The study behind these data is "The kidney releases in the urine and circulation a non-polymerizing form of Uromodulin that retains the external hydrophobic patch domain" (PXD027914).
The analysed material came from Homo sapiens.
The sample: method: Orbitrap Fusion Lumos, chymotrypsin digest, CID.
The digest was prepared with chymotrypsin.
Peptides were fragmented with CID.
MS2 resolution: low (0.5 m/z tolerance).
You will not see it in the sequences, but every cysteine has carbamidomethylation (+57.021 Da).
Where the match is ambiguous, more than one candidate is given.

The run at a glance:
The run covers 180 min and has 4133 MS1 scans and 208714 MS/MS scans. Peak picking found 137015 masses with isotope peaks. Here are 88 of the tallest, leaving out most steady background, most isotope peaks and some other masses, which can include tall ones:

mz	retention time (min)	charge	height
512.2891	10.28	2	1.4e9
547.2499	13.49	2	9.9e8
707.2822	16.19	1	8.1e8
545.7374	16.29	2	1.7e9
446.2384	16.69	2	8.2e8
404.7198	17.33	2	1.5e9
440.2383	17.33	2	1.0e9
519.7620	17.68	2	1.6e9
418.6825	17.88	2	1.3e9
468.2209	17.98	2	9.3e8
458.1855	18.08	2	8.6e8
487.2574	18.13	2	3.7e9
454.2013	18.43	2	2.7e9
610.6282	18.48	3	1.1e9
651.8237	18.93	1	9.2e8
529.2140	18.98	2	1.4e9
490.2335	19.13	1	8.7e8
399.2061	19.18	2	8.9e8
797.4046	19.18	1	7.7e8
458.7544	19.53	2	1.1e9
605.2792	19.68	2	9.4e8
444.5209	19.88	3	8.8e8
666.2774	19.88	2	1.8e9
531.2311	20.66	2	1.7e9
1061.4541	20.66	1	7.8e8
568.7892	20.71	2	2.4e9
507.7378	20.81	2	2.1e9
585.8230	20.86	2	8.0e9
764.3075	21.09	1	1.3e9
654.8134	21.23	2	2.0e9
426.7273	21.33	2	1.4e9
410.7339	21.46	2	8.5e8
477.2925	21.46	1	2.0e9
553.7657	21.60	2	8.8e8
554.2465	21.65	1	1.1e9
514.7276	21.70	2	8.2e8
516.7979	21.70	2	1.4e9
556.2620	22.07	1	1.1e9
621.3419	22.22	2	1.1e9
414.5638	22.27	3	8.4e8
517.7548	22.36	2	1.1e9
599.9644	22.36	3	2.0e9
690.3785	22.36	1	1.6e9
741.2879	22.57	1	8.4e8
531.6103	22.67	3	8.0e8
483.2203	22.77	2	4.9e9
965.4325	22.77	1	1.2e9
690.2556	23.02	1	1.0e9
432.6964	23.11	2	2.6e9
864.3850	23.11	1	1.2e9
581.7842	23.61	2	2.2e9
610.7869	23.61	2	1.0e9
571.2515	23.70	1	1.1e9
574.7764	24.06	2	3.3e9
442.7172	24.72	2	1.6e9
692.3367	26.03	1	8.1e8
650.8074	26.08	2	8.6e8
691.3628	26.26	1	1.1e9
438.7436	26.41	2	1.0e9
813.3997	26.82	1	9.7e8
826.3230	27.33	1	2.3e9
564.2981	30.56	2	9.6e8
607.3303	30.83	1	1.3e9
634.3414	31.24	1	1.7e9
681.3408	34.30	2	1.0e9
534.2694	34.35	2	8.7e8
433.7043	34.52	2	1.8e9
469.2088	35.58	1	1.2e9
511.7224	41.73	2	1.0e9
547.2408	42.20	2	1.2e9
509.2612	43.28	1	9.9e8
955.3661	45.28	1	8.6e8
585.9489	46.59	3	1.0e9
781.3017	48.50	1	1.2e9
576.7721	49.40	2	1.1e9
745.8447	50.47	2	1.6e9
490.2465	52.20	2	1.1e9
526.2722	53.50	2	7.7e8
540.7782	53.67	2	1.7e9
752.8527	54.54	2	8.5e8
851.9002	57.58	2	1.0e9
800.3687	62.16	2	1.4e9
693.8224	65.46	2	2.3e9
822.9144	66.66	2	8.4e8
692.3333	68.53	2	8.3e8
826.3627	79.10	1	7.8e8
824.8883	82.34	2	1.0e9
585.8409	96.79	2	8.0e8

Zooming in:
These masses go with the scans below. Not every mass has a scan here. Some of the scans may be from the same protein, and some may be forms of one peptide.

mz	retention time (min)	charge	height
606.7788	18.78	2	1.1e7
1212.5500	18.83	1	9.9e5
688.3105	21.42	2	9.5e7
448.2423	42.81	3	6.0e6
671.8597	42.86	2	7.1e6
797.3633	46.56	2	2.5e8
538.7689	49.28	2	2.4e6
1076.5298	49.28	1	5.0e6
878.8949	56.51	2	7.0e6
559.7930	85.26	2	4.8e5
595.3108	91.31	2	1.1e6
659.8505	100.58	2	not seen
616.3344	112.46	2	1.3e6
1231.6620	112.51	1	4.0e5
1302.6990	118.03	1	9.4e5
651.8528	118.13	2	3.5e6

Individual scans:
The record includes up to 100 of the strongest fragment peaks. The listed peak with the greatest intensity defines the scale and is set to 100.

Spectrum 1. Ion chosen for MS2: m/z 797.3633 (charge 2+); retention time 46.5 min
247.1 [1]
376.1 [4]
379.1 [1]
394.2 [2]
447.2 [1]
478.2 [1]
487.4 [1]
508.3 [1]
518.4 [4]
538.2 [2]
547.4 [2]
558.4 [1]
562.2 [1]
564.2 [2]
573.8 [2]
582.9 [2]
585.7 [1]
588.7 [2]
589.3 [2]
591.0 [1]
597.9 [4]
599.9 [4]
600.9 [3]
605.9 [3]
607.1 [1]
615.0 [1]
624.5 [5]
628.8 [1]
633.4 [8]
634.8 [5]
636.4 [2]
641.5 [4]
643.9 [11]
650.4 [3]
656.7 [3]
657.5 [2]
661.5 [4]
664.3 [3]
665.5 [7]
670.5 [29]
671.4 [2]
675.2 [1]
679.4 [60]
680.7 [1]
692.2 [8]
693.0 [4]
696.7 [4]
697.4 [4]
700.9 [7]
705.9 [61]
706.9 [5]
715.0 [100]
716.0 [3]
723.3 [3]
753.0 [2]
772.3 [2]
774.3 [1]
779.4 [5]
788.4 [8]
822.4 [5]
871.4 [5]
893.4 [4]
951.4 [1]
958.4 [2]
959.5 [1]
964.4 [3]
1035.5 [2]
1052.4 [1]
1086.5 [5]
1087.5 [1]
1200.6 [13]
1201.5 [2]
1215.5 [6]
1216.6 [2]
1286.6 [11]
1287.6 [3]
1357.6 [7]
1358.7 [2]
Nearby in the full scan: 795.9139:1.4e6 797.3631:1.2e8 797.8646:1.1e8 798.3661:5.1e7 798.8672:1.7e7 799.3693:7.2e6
Marked peaks: 376.1 [b3-H2O], 508.3 [y5], 643.9 [b12 2+], 665.5 [y13 2+], 670.5 [b13-H2O 2+], 679.4 [b13 2+], 705.9 [b14-H2O 2+], 715.0 [b14 2+], 723.3 [y7], 788.4 [parent-H2O 2+], 822.4 [y8], 871.4 [b8], 958.4 [b9], 1200.6 [y12], 1201.5 [y12 iso1], 1215.5 [b11], 1216.6 [b11 iso1], 1286.6 [b12], 1287.6 [b12 iso1], 1357.6 [b13], 1358.7 [b13 iso1]
Interpretation: YTEPGSHVSQEAAAF
Conf.: confident, 99%

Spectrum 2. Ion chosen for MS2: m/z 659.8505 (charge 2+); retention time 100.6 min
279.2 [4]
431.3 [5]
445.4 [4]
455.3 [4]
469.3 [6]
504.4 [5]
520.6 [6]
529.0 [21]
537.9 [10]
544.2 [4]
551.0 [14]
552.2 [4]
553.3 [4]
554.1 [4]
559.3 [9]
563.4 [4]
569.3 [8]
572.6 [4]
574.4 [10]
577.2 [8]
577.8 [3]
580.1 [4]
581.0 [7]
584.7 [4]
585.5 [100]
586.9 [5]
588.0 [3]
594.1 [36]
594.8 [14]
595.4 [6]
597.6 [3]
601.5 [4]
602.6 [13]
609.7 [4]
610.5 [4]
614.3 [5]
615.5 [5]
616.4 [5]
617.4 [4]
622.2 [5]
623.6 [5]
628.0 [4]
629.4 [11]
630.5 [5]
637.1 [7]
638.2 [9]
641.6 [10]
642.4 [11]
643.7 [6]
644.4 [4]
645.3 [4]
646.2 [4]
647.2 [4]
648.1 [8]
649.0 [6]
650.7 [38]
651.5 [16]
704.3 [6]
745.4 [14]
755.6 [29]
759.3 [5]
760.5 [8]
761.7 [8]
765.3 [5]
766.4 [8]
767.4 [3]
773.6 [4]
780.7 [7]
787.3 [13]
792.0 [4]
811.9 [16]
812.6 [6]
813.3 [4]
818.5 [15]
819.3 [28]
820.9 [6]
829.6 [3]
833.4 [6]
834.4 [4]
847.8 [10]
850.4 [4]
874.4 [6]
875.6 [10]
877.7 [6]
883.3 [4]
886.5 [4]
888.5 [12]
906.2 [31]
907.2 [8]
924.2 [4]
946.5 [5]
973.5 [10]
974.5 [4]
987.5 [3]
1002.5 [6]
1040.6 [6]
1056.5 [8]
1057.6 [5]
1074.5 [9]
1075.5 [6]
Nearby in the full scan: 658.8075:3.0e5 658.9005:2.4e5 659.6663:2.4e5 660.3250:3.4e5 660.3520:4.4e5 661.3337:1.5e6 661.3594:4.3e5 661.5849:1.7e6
Marked peaks: 431.3 [b4], 445.4 [y4], 559.3 [b5], 574.4 [y5], 650.7 [parent-H2O 2+], 745.4 [b7], 760.5 [y7], 874.4 [b8], 888.5 [y8], 973.5 [b9], 974.5 [b9 iso1], 987.5 [y9], 1056.5 [b10-H2O], 1074.5 [b10], 1075.5 [b10 iso1]
Interpretation: AM[Oxidation]IVQGEEVTLL
Conf.: probable, 90%

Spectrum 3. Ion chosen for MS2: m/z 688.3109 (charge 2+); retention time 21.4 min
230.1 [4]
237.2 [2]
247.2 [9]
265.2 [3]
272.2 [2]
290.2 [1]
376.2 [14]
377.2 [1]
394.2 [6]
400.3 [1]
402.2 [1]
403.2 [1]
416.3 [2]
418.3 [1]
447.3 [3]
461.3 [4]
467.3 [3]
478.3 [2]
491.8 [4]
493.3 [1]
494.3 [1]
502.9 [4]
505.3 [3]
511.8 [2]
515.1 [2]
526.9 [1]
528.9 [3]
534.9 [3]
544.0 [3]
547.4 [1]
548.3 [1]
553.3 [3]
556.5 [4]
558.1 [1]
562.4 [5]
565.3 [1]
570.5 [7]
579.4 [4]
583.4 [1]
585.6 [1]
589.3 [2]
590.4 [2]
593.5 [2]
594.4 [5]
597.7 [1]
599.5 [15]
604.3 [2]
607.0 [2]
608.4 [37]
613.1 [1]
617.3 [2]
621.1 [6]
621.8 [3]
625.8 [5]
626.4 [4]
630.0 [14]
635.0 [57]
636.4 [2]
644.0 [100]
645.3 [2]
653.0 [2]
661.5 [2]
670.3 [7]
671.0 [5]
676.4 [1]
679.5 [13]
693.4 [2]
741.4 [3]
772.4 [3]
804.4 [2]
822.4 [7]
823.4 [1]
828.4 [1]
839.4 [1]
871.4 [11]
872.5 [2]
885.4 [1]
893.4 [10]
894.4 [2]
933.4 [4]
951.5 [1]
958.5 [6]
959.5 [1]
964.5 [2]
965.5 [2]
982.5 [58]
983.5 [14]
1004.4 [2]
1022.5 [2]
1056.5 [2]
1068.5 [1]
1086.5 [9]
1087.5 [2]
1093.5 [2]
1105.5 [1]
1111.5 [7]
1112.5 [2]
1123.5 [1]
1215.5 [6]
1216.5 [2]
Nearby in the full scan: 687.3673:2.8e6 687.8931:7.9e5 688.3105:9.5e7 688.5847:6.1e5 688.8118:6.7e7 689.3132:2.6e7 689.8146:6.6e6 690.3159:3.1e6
Against scan 1, the neutral mass is about 218.10 Da lighter. Shared peaks include scan 1's b8, b9, b11 and b12 2+. Moved by the same mass, divided by the ion's charge: scan 1's y7 to 505.3 (y5 here), y12 to 982.5 (y10 here), y13 2+ to 556.5 (y11 2+ here).
Marked peaks: 247.2 [b2-H2O], 265.2 [b2], 376.2 [b3-H2O], 377.2 [b3-H2O iso1], 394.2 [b3], 491.8 [y10 2+], 505.3 [y5], 556.5 [y11 2+], 599.5 [b11-H2O 2+], 608.4 [b11 2+], 635.0 [b12-H2O 2+], 644.0 [b12 2+], 679.5 [parent-H2O 2+], 741.4 [y7], 772.4 [b7], 871.4 [b8], 872.5 [b8 iso1], 958.5 [b9], 959.5 [b9 iso1], 964.5 [y10-H2O], 982.5 [y10], 983.5 [y10 iso1], 1086.5 [b10], 1087.5 [b10 iso1], 1111.5 [y11], 1112.5 [y11 iso1], 1215.5 [b11], 1216.5 [b11 iso1]
Interpretation: YTEPGSHVSQEAA
Conf.: confident, 99%

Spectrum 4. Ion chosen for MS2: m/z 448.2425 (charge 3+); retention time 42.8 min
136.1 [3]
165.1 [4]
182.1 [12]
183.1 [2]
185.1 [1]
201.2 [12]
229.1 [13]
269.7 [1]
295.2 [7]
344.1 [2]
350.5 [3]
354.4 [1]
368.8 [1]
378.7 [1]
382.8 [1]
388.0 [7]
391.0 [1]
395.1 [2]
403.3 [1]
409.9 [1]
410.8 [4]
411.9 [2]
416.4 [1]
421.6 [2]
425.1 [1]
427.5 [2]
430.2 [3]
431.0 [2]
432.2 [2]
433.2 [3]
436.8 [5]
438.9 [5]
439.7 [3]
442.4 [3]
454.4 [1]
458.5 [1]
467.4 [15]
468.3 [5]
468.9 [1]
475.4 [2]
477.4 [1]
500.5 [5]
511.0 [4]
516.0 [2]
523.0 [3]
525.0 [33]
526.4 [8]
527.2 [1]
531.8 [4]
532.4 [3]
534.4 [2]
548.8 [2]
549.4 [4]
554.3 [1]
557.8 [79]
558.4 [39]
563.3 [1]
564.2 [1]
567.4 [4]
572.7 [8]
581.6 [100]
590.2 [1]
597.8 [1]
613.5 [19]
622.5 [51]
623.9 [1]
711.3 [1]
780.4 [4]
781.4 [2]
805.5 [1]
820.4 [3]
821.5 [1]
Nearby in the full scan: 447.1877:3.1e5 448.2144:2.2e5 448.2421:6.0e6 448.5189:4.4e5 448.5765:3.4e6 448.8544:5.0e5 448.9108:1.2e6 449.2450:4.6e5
Marked peaks: 136.1 [Y immonium], 182.1 [y1], 201.2 [a2], 229.1 [b2], 295.2 [y2], 500.5 [y8 2+], 525.0 [b9 2+], 557.8 [y9 2+], 572.7 [b10-H2O 2+ or b10-NH3 2+], 581.6 [b10 2+], 613.5 [y10-H2O 2+], 622.5 [y10 2+]
Interpretation: VEDGHQRIILY
Conf.: confident, 99%

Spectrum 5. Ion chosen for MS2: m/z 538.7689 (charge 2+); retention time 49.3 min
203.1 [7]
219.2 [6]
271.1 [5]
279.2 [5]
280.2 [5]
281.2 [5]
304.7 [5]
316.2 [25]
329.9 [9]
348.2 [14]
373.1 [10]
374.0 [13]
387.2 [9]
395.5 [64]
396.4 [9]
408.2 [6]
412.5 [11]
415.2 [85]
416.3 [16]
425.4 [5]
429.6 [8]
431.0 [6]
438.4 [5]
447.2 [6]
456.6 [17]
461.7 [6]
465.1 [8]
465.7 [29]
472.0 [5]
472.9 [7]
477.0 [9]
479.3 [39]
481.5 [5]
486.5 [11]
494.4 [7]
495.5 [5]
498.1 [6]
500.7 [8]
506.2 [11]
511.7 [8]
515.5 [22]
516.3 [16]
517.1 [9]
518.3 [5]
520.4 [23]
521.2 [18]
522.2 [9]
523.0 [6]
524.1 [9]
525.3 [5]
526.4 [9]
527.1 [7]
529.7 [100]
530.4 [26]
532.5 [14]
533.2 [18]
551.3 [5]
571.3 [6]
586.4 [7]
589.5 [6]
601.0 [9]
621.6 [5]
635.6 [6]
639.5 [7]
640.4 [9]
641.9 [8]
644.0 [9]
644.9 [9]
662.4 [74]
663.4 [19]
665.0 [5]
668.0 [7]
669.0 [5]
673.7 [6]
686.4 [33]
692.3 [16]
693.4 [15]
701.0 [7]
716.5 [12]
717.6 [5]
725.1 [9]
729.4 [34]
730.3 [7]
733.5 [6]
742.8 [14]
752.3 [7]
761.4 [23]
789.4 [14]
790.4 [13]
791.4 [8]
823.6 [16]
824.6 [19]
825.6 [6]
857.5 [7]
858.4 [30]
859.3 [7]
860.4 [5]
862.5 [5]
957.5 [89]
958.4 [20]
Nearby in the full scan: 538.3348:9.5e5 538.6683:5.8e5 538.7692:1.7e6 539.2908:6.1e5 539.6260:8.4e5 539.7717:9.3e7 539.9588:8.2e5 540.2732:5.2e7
Marked peaks: 203.1 [b2], 219.2 [y2], 316.2 [b3], 348.2 [y3], 387.2 [a4], 415.2 [b4], 416.3 [b4 iso1], 525.3 [b5-H2O], 529.7 [parent-H2O 2+], 662.4 [y6], 663.4 [y6 iso1], 729.4 [b7], 730.3 [b7 iso1], 761.4 [y7], 858.4 [b8], 859.3 [b8 iso1], 957.5 [b9], 958.4 [b9 iso1]
Interpretation: AMIVQGEEVT
Conf.: confident, 99%

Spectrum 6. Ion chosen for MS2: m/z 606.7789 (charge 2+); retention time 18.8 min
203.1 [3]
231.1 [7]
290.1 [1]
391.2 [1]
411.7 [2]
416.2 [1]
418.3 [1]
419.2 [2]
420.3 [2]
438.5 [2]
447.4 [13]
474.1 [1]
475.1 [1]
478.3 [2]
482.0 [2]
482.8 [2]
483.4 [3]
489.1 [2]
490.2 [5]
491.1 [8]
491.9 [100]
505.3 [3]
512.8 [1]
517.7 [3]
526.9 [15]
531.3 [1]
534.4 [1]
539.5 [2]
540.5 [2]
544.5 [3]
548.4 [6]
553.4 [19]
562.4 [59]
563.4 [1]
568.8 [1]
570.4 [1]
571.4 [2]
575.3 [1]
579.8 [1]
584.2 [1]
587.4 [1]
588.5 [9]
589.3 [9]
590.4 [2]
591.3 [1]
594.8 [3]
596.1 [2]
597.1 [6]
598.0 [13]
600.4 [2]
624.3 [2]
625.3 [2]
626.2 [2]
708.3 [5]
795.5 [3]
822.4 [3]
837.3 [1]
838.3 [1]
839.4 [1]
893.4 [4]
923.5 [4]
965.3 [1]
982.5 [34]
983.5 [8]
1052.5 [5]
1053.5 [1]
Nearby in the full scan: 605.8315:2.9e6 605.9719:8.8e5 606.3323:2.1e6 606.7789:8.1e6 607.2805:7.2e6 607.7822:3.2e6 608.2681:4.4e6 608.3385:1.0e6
Compared with scan 3, the neutral mass is about 163.06 Da lighter. The peaks in common include scan 3's y5, y10 and y10 2+. Moved by the same mass: that scan's b3 to 231.1 (b2 here), b8 to 708.3 (b7 here), b9 to 795.5 (b8 here), b10 to 923.5 (b9 here), b11 to 1052.5 (b10 here).
Marked peaks: 203.1 [a2], 231.1 [b2], 491.9 [y10 2+], 505.3 [y5], 526.9 [b10 2+], 553.4 [b11-H2O 2+], 562.4 [b11 2+], 598.0 [parent-H2O 2+], 708.3 [b7], 795.5 [b8], 923.5 [b9], 982.5 [y10], 983.5 [y10 iso1], 1052.5 [b10], 1053.5 [b10 iso1]
Interpretation: TEPGSHVSQEAA
Conf.: confident, 99%

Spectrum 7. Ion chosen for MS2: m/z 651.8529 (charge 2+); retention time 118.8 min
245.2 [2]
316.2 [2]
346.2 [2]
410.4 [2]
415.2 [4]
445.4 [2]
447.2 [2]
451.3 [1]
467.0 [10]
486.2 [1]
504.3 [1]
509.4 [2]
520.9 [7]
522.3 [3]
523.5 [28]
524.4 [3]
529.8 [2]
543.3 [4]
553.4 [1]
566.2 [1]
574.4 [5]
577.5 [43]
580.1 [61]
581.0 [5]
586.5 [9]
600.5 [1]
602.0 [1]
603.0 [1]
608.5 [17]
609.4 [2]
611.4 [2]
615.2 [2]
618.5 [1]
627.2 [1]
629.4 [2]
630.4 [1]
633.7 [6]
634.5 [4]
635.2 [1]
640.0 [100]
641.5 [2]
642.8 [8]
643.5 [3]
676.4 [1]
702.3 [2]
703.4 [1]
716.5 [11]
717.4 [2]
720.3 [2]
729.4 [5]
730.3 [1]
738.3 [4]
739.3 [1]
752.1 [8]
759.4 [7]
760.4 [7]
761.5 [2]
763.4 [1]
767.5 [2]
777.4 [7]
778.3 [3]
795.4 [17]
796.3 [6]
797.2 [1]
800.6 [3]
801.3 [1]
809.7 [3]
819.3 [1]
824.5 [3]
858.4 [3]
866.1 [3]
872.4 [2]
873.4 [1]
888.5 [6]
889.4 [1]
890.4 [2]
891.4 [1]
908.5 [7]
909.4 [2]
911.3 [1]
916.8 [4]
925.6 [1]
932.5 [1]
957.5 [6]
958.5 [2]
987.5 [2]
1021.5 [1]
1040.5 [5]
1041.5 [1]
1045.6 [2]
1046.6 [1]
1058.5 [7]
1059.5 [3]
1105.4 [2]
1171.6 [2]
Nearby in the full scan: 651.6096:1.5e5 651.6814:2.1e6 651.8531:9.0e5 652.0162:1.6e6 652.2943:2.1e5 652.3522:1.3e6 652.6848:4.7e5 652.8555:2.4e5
Relative to scan 2, the neutral mass is about 16.00 Da lighter. Recurring here: scan 2's y5, y8 and y9. Shifted by that mass: that scan's b4 to 415.2, b5 to 543.3, b7 to 729.4, b8 to 858.4, b9 to 957.5.
Marked peaks: 415.2 [b4], 543.3 [b5], 574.4 [y5], 642.8 [parent-H2O 2+], 729.4 [b7], 730.3 [b7 iso1], 858.4 [b8], 888.5 [y8], 889.4 [y8 iso1], 957.5 [b9], 958.5 [b9 iso1], 987.5 [y9], 1040.5 [b10-H2O], 1058.5 [b10], 1059.5 [b10 iso1]
Interpretation: AMIVQGEEVTLL
Conf.: probable, 90%

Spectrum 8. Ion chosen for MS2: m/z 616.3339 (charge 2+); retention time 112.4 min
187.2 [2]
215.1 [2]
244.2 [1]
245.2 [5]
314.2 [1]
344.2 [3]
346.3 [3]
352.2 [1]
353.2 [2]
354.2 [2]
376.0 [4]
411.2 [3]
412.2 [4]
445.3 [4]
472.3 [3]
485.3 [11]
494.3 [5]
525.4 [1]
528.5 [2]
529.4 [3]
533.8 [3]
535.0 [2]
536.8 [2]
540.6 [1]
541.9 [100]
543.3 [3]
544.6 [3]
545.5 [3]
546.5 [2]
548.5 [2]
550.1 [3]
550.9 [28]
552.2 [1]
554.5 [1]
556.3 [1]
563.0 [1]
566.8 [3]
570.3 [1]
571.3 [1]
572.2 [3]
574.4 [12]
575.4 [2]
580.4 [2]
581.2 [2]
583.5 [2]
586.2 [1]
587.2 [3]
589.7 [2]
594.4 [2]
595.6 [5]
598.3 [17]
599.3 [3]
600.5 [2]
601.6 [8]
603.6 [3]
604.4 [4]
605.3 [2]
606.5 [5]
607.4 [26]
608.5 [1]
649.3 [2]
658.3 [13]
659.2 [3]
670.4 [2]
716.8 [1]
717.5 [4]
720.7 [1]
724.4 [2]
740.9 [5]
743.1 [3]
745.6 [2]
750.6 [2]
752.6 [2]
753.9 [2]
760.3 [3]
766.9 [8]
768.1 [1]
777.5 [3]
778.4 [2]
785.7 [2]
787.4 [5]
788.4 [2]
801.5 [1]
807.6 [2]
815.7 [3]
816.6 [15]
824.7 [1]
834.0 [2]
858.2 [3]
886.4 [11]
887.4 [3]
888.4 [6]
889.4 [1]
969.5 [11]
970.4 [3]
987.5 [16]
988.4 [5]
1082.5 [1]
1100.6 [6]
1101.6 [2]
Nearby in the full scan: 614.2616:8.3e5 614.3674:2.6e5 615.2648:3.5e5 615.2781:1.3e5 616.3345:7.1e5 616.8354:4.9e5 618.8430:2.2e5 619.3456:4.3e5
Compared with scan 7, this peptide measures about 71.04 Da lighter. Shared peaks include that scan's y5 and y8. Shifted by that mass: that scan's b4 to 344.2 (b3 here), b5 to 472.3 (b4 here), b7 to 658.3 (b6 here), b8 to 787.4 (b7 here), b9 to 886.4 (b8 here).
Marked peaks: 344.2 [b3], 346.3 [y3], 445.3 [y4], 472.3 [b4], 541.9 [y10-H2O 2+], 574.4 [y5], 575.4 [y5 iso1], 607.4 [parent-H2O 2+], 658.3 [b6], 659.2 [b6 iso1], 760.3 [y7], 787.4 [b7], 788.4 [b7 iso1], 886.4 [b8], 887.4 [b8 iso1], 888.4 [y8], 889.4 [y8 iso1], 969.5 [b9-H2O], 987.5 [b9 or y9]
Interpretation: MIVQGEEVTLL
Conf.: probable, 95%

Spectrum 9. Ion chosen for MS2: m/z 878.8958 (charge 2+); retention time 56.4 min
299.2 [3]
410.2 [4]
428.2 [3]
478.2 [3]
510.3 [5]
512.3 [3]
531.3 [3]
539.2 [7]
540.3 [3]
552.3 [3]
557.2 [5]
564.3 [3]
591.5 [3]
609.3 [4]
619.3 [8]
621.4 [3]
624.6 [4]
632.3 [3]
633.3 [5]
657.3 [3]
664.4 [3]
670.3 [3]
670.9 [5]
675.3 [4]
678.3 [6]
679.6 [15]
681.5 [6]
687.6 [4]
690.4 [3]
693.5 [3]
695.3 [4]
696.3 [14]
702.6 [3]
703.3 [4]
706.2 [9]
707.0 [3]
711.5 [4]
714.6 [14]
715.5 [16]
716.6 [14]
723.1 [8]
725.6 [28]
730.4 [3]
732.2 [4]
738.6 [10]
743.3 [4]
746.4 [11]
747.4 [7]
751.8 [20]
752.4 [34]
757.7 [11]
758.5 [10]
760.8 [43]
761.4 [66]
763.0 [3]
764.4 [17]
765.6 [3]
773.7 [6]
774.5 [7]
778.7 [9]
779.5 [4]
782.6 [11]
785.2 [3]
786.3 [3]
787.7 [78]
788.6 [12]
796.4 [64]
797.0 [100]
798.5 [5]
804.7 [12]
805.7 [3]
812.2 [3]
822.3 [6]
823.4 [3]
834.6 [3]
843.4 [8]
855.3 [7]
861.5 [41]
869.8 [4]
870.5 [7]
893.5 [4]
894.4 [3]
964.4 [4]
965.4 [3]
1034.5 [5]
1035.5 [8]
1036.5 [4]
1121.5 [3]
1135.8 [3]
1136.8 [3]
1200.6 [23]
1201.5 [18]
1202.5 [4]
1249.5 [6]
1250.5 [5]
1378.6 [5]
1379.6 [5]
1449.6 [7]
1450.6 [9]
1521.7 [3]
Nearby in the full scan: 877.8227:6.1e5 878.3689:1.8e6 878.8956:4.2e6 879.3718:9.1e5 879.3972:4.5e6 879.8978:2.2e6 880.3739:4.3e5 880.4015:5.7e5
Compared with scan 1, this peptide measures about 163.07 Da heavier. Recurring here: scan 1's y8 and y12. Moved by the same mass, divided by the ion's charge: that scan's b8 to 1034.5 (b9 here), b9 to 1121.5 (b10 here), b11 to 1378.6 (b12 here), b12 to 1449.6 (b13 here), b12 2+ to 725.6 (b13 2+ here).
Marked peaks: 299.2 [a2], 410.2 [b3-H2O], 428.2 [b3], 539.2 [b4-H2O], 540.3 [b4-H2O iso1], 557.2 [b4], 619.3 [y6-NH3], 706.2 [y7-NH3], 707.0 [y7-NH3 iso1], 711.5 [b6], 725.6 [b13 2+], 760.8 [b14 2+], 796.4 [b15 2+], 798.5 [b7], 822.3 [y8], 823.4 [y8 iso1], 1034.5 [b9], 1121.5 [b10], 1200.6 [y12], 1201.5 [y12 iso1], 1249.5 [b11], 1250.5 [b11 iso1], 1378.6 [b12], 1379.6 [b12 iso1], 1449.6 [b13]
Interpretation: YYTEPGSHVSQEAAAF
Conf.: confident, 99%

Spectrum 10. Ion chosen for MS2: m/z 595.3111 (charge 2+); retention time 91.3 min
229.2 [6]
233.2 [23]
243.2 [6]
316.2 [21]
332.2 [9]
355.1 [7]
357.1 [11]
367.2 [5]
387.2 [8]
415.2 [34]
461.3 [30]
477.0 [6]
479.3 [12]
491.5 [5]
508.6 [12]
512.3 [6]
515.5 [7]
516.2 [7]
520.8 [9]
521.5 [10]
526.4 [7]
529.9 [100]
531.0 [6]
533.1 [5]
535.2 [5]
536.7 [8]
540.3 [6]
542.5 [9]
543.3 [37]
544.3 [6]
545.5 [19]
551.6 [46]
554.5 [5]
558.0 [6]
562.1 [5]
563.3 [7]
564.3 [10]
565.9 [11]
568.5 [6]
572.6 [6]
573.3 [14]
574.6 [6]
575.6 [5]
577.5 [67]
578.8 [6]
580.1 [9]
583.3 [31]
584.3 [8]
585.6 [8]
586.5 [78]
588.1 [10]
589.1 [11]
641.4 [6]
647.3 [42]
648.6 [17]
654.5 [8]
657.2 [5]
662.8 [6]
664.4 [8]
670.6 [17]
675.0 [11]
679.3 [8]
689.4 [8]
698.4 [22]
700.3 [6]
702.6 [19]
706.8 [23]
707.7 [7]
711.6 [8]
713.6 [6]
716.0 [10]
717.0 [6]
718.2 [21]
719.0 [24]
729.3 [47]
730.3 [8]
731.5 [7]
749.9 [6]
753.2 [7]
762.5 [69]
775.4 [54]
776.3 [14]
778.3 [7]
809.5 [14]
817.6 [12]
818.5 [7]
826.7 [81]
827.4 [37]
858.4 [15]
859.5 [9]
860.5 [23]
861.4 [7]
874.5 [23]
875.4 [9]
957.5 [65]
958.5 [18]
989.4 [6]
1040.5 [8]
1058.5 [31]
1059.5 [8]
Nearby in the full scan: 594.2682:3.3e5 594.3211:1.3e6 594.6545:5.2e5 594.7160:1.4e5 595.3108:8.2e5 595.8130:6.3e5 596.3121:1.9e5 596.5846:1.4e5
Relative to scan 7, this peptide measures about 113.08 Da lighter. Recurring here: scan 7's b4, b5, b7, b8, b9 and b10. Shifted by that mass: that scan's y5 to 461.3 (y4 here), y8 to 775.4 (y7 here), y9 to 874.5 (y8 here).
Marked peaks: 233.2 [y2], 316.2 [b3], 332.2 [y3], 387.2 [a4], 415.2 [b4], 461.3 [y4], 543.3 [b5], 544.3 [b5 iso1], 583.3 [b6-NH3], 584.3 [b6-NH3 iso1], 586.5 [parent-H2O 2+], 647.3 [y6], 729.3 [b7], 730.3 [b7 iso1], 775.4 [y7], 776.3 [y7 iso1], 858.4 [b8], 859.5 [b8 iso1], 874.5 [y8], 875.4 [y8 iso1], 957.5 [b9], 958.5 [b9 iso1], 1040.5 [b10-H2O], 1058.5 [b10], 1059.5 [b10 iso1]
Interpretation: AMIVQGEEVTL
Conf.: confident, 99%

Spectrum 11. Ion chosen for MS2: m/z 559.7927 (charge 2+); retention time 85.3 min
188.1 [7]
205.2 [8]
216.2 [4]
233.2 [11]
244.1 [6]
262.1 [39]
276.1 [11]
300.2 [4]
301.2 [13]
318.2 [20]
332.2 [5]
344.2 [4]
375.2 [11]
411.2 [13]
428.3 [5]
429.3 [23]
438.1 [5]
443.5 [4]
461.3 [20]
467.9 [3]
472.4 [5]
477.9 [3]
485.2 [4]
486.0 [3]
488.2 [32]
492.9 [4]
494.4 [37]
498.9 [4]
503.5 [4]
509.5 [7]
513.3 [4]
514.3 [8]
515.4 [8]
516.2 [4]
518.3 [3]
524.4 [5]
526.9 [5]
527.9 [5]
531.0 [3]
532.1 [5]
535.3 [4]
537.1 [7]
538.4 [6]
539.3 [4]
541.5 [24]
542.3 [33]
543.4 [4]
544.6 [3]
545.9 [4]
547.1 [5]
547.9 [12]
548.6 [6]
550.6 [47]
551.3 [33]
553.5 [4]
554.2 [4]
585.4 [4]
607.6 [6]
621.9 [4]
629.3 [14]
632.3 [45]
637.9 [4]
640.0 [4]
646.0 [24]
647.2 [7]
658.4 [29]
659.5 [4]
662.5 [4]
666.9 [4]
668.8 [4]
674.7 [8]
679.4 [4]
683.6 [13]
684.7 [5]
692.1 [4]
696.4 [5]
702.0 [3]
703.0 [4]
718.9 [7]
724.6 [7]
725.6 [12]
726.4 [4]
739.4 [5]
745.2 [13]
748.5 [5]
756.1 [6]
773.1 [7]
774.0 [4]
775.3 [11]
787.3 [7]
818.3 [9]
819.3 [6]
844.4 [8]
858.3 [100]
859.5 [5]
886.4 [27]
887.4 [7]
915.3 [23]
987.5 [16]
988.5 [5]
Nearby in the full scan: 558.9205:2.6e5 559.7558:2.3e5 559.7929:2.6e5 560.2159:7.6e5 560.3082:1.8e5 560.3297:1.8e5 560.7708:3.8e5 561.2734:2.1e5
Relative to scan 10, the neutral mass is about 71.04 Da lighter. Shared peaks include scan 10's y2, y3, y4 and y7. Moved by the same mass: that scan's b4 to 344.2 (b3 here), b7 to 658.4 (b6 here), b8 to 787.3 (b7 here), b9 to 886.4 (b8 here).
Marked peaks: 233.2 [y2], 332.2 [y3], 344.2 [b3], 461.3 [y4], 550.6 [parent-H2O 2+], 629.3 [y6-H2O], 658.4 [b6], 659.5 [b6 iso1], 775.3 [y7], 787.3 [b7], 886.4 [b8], 887.4 [b8 iso1], 987.5 [y9 or b9]
Interpretation: MIVQGEEVTL
Conf.: probable, 95%

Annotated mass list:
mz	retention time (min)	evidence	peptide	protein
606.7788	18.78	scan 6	TEPGSHVSQEAA	COL15A1
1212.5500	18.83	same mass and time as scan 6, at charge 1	TEPGSHVSQEAA	COL15A1
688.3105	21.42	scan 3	YTEPGSHVSQEAA	COL15A1
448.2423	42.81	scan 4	VEDGHQRIILY	COL15A1
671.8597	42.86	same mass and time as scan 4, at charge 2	VEDGHQRIILY	COL15A1
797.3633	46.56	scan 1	YTEPGSHVSQEAAAF	COL15A1
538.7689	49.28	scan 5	AMIVQGEEVT	COL15A1
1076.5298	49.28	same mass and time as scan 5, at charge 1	AMIVQGEEVT	COL15A1
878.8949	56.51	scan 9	YYTEPGSHVSQEAAAF	COL15A1
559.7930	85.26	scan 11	MIVQGEEVTL	COL15A1
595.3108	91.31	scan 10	AMIVQGEEVTL	COL15A1
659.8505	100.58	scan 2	AM[Oxidation]IVQGEEVTLL	COL15A1
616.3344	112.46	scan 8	MIVQGEEVTLL	COL15A1
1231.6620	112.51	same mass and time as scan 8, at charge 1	MIVQGEEVTLL	COL15A1
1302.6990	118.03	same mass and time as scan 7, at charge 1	AMIVQGEEVTLL	COL15A1
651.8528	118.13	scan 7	AMIVQGEEVTLL	COL15A1

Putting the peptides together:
- Scans 1, 2, 3, 4, 5, 6, 7, 8, 9, 10 and 11: 10 peptides of Collagen alpha-1(XV) chain (COL15A1, P39059). These scans cover residues 127-152 and 165-176 of its 1388 residues.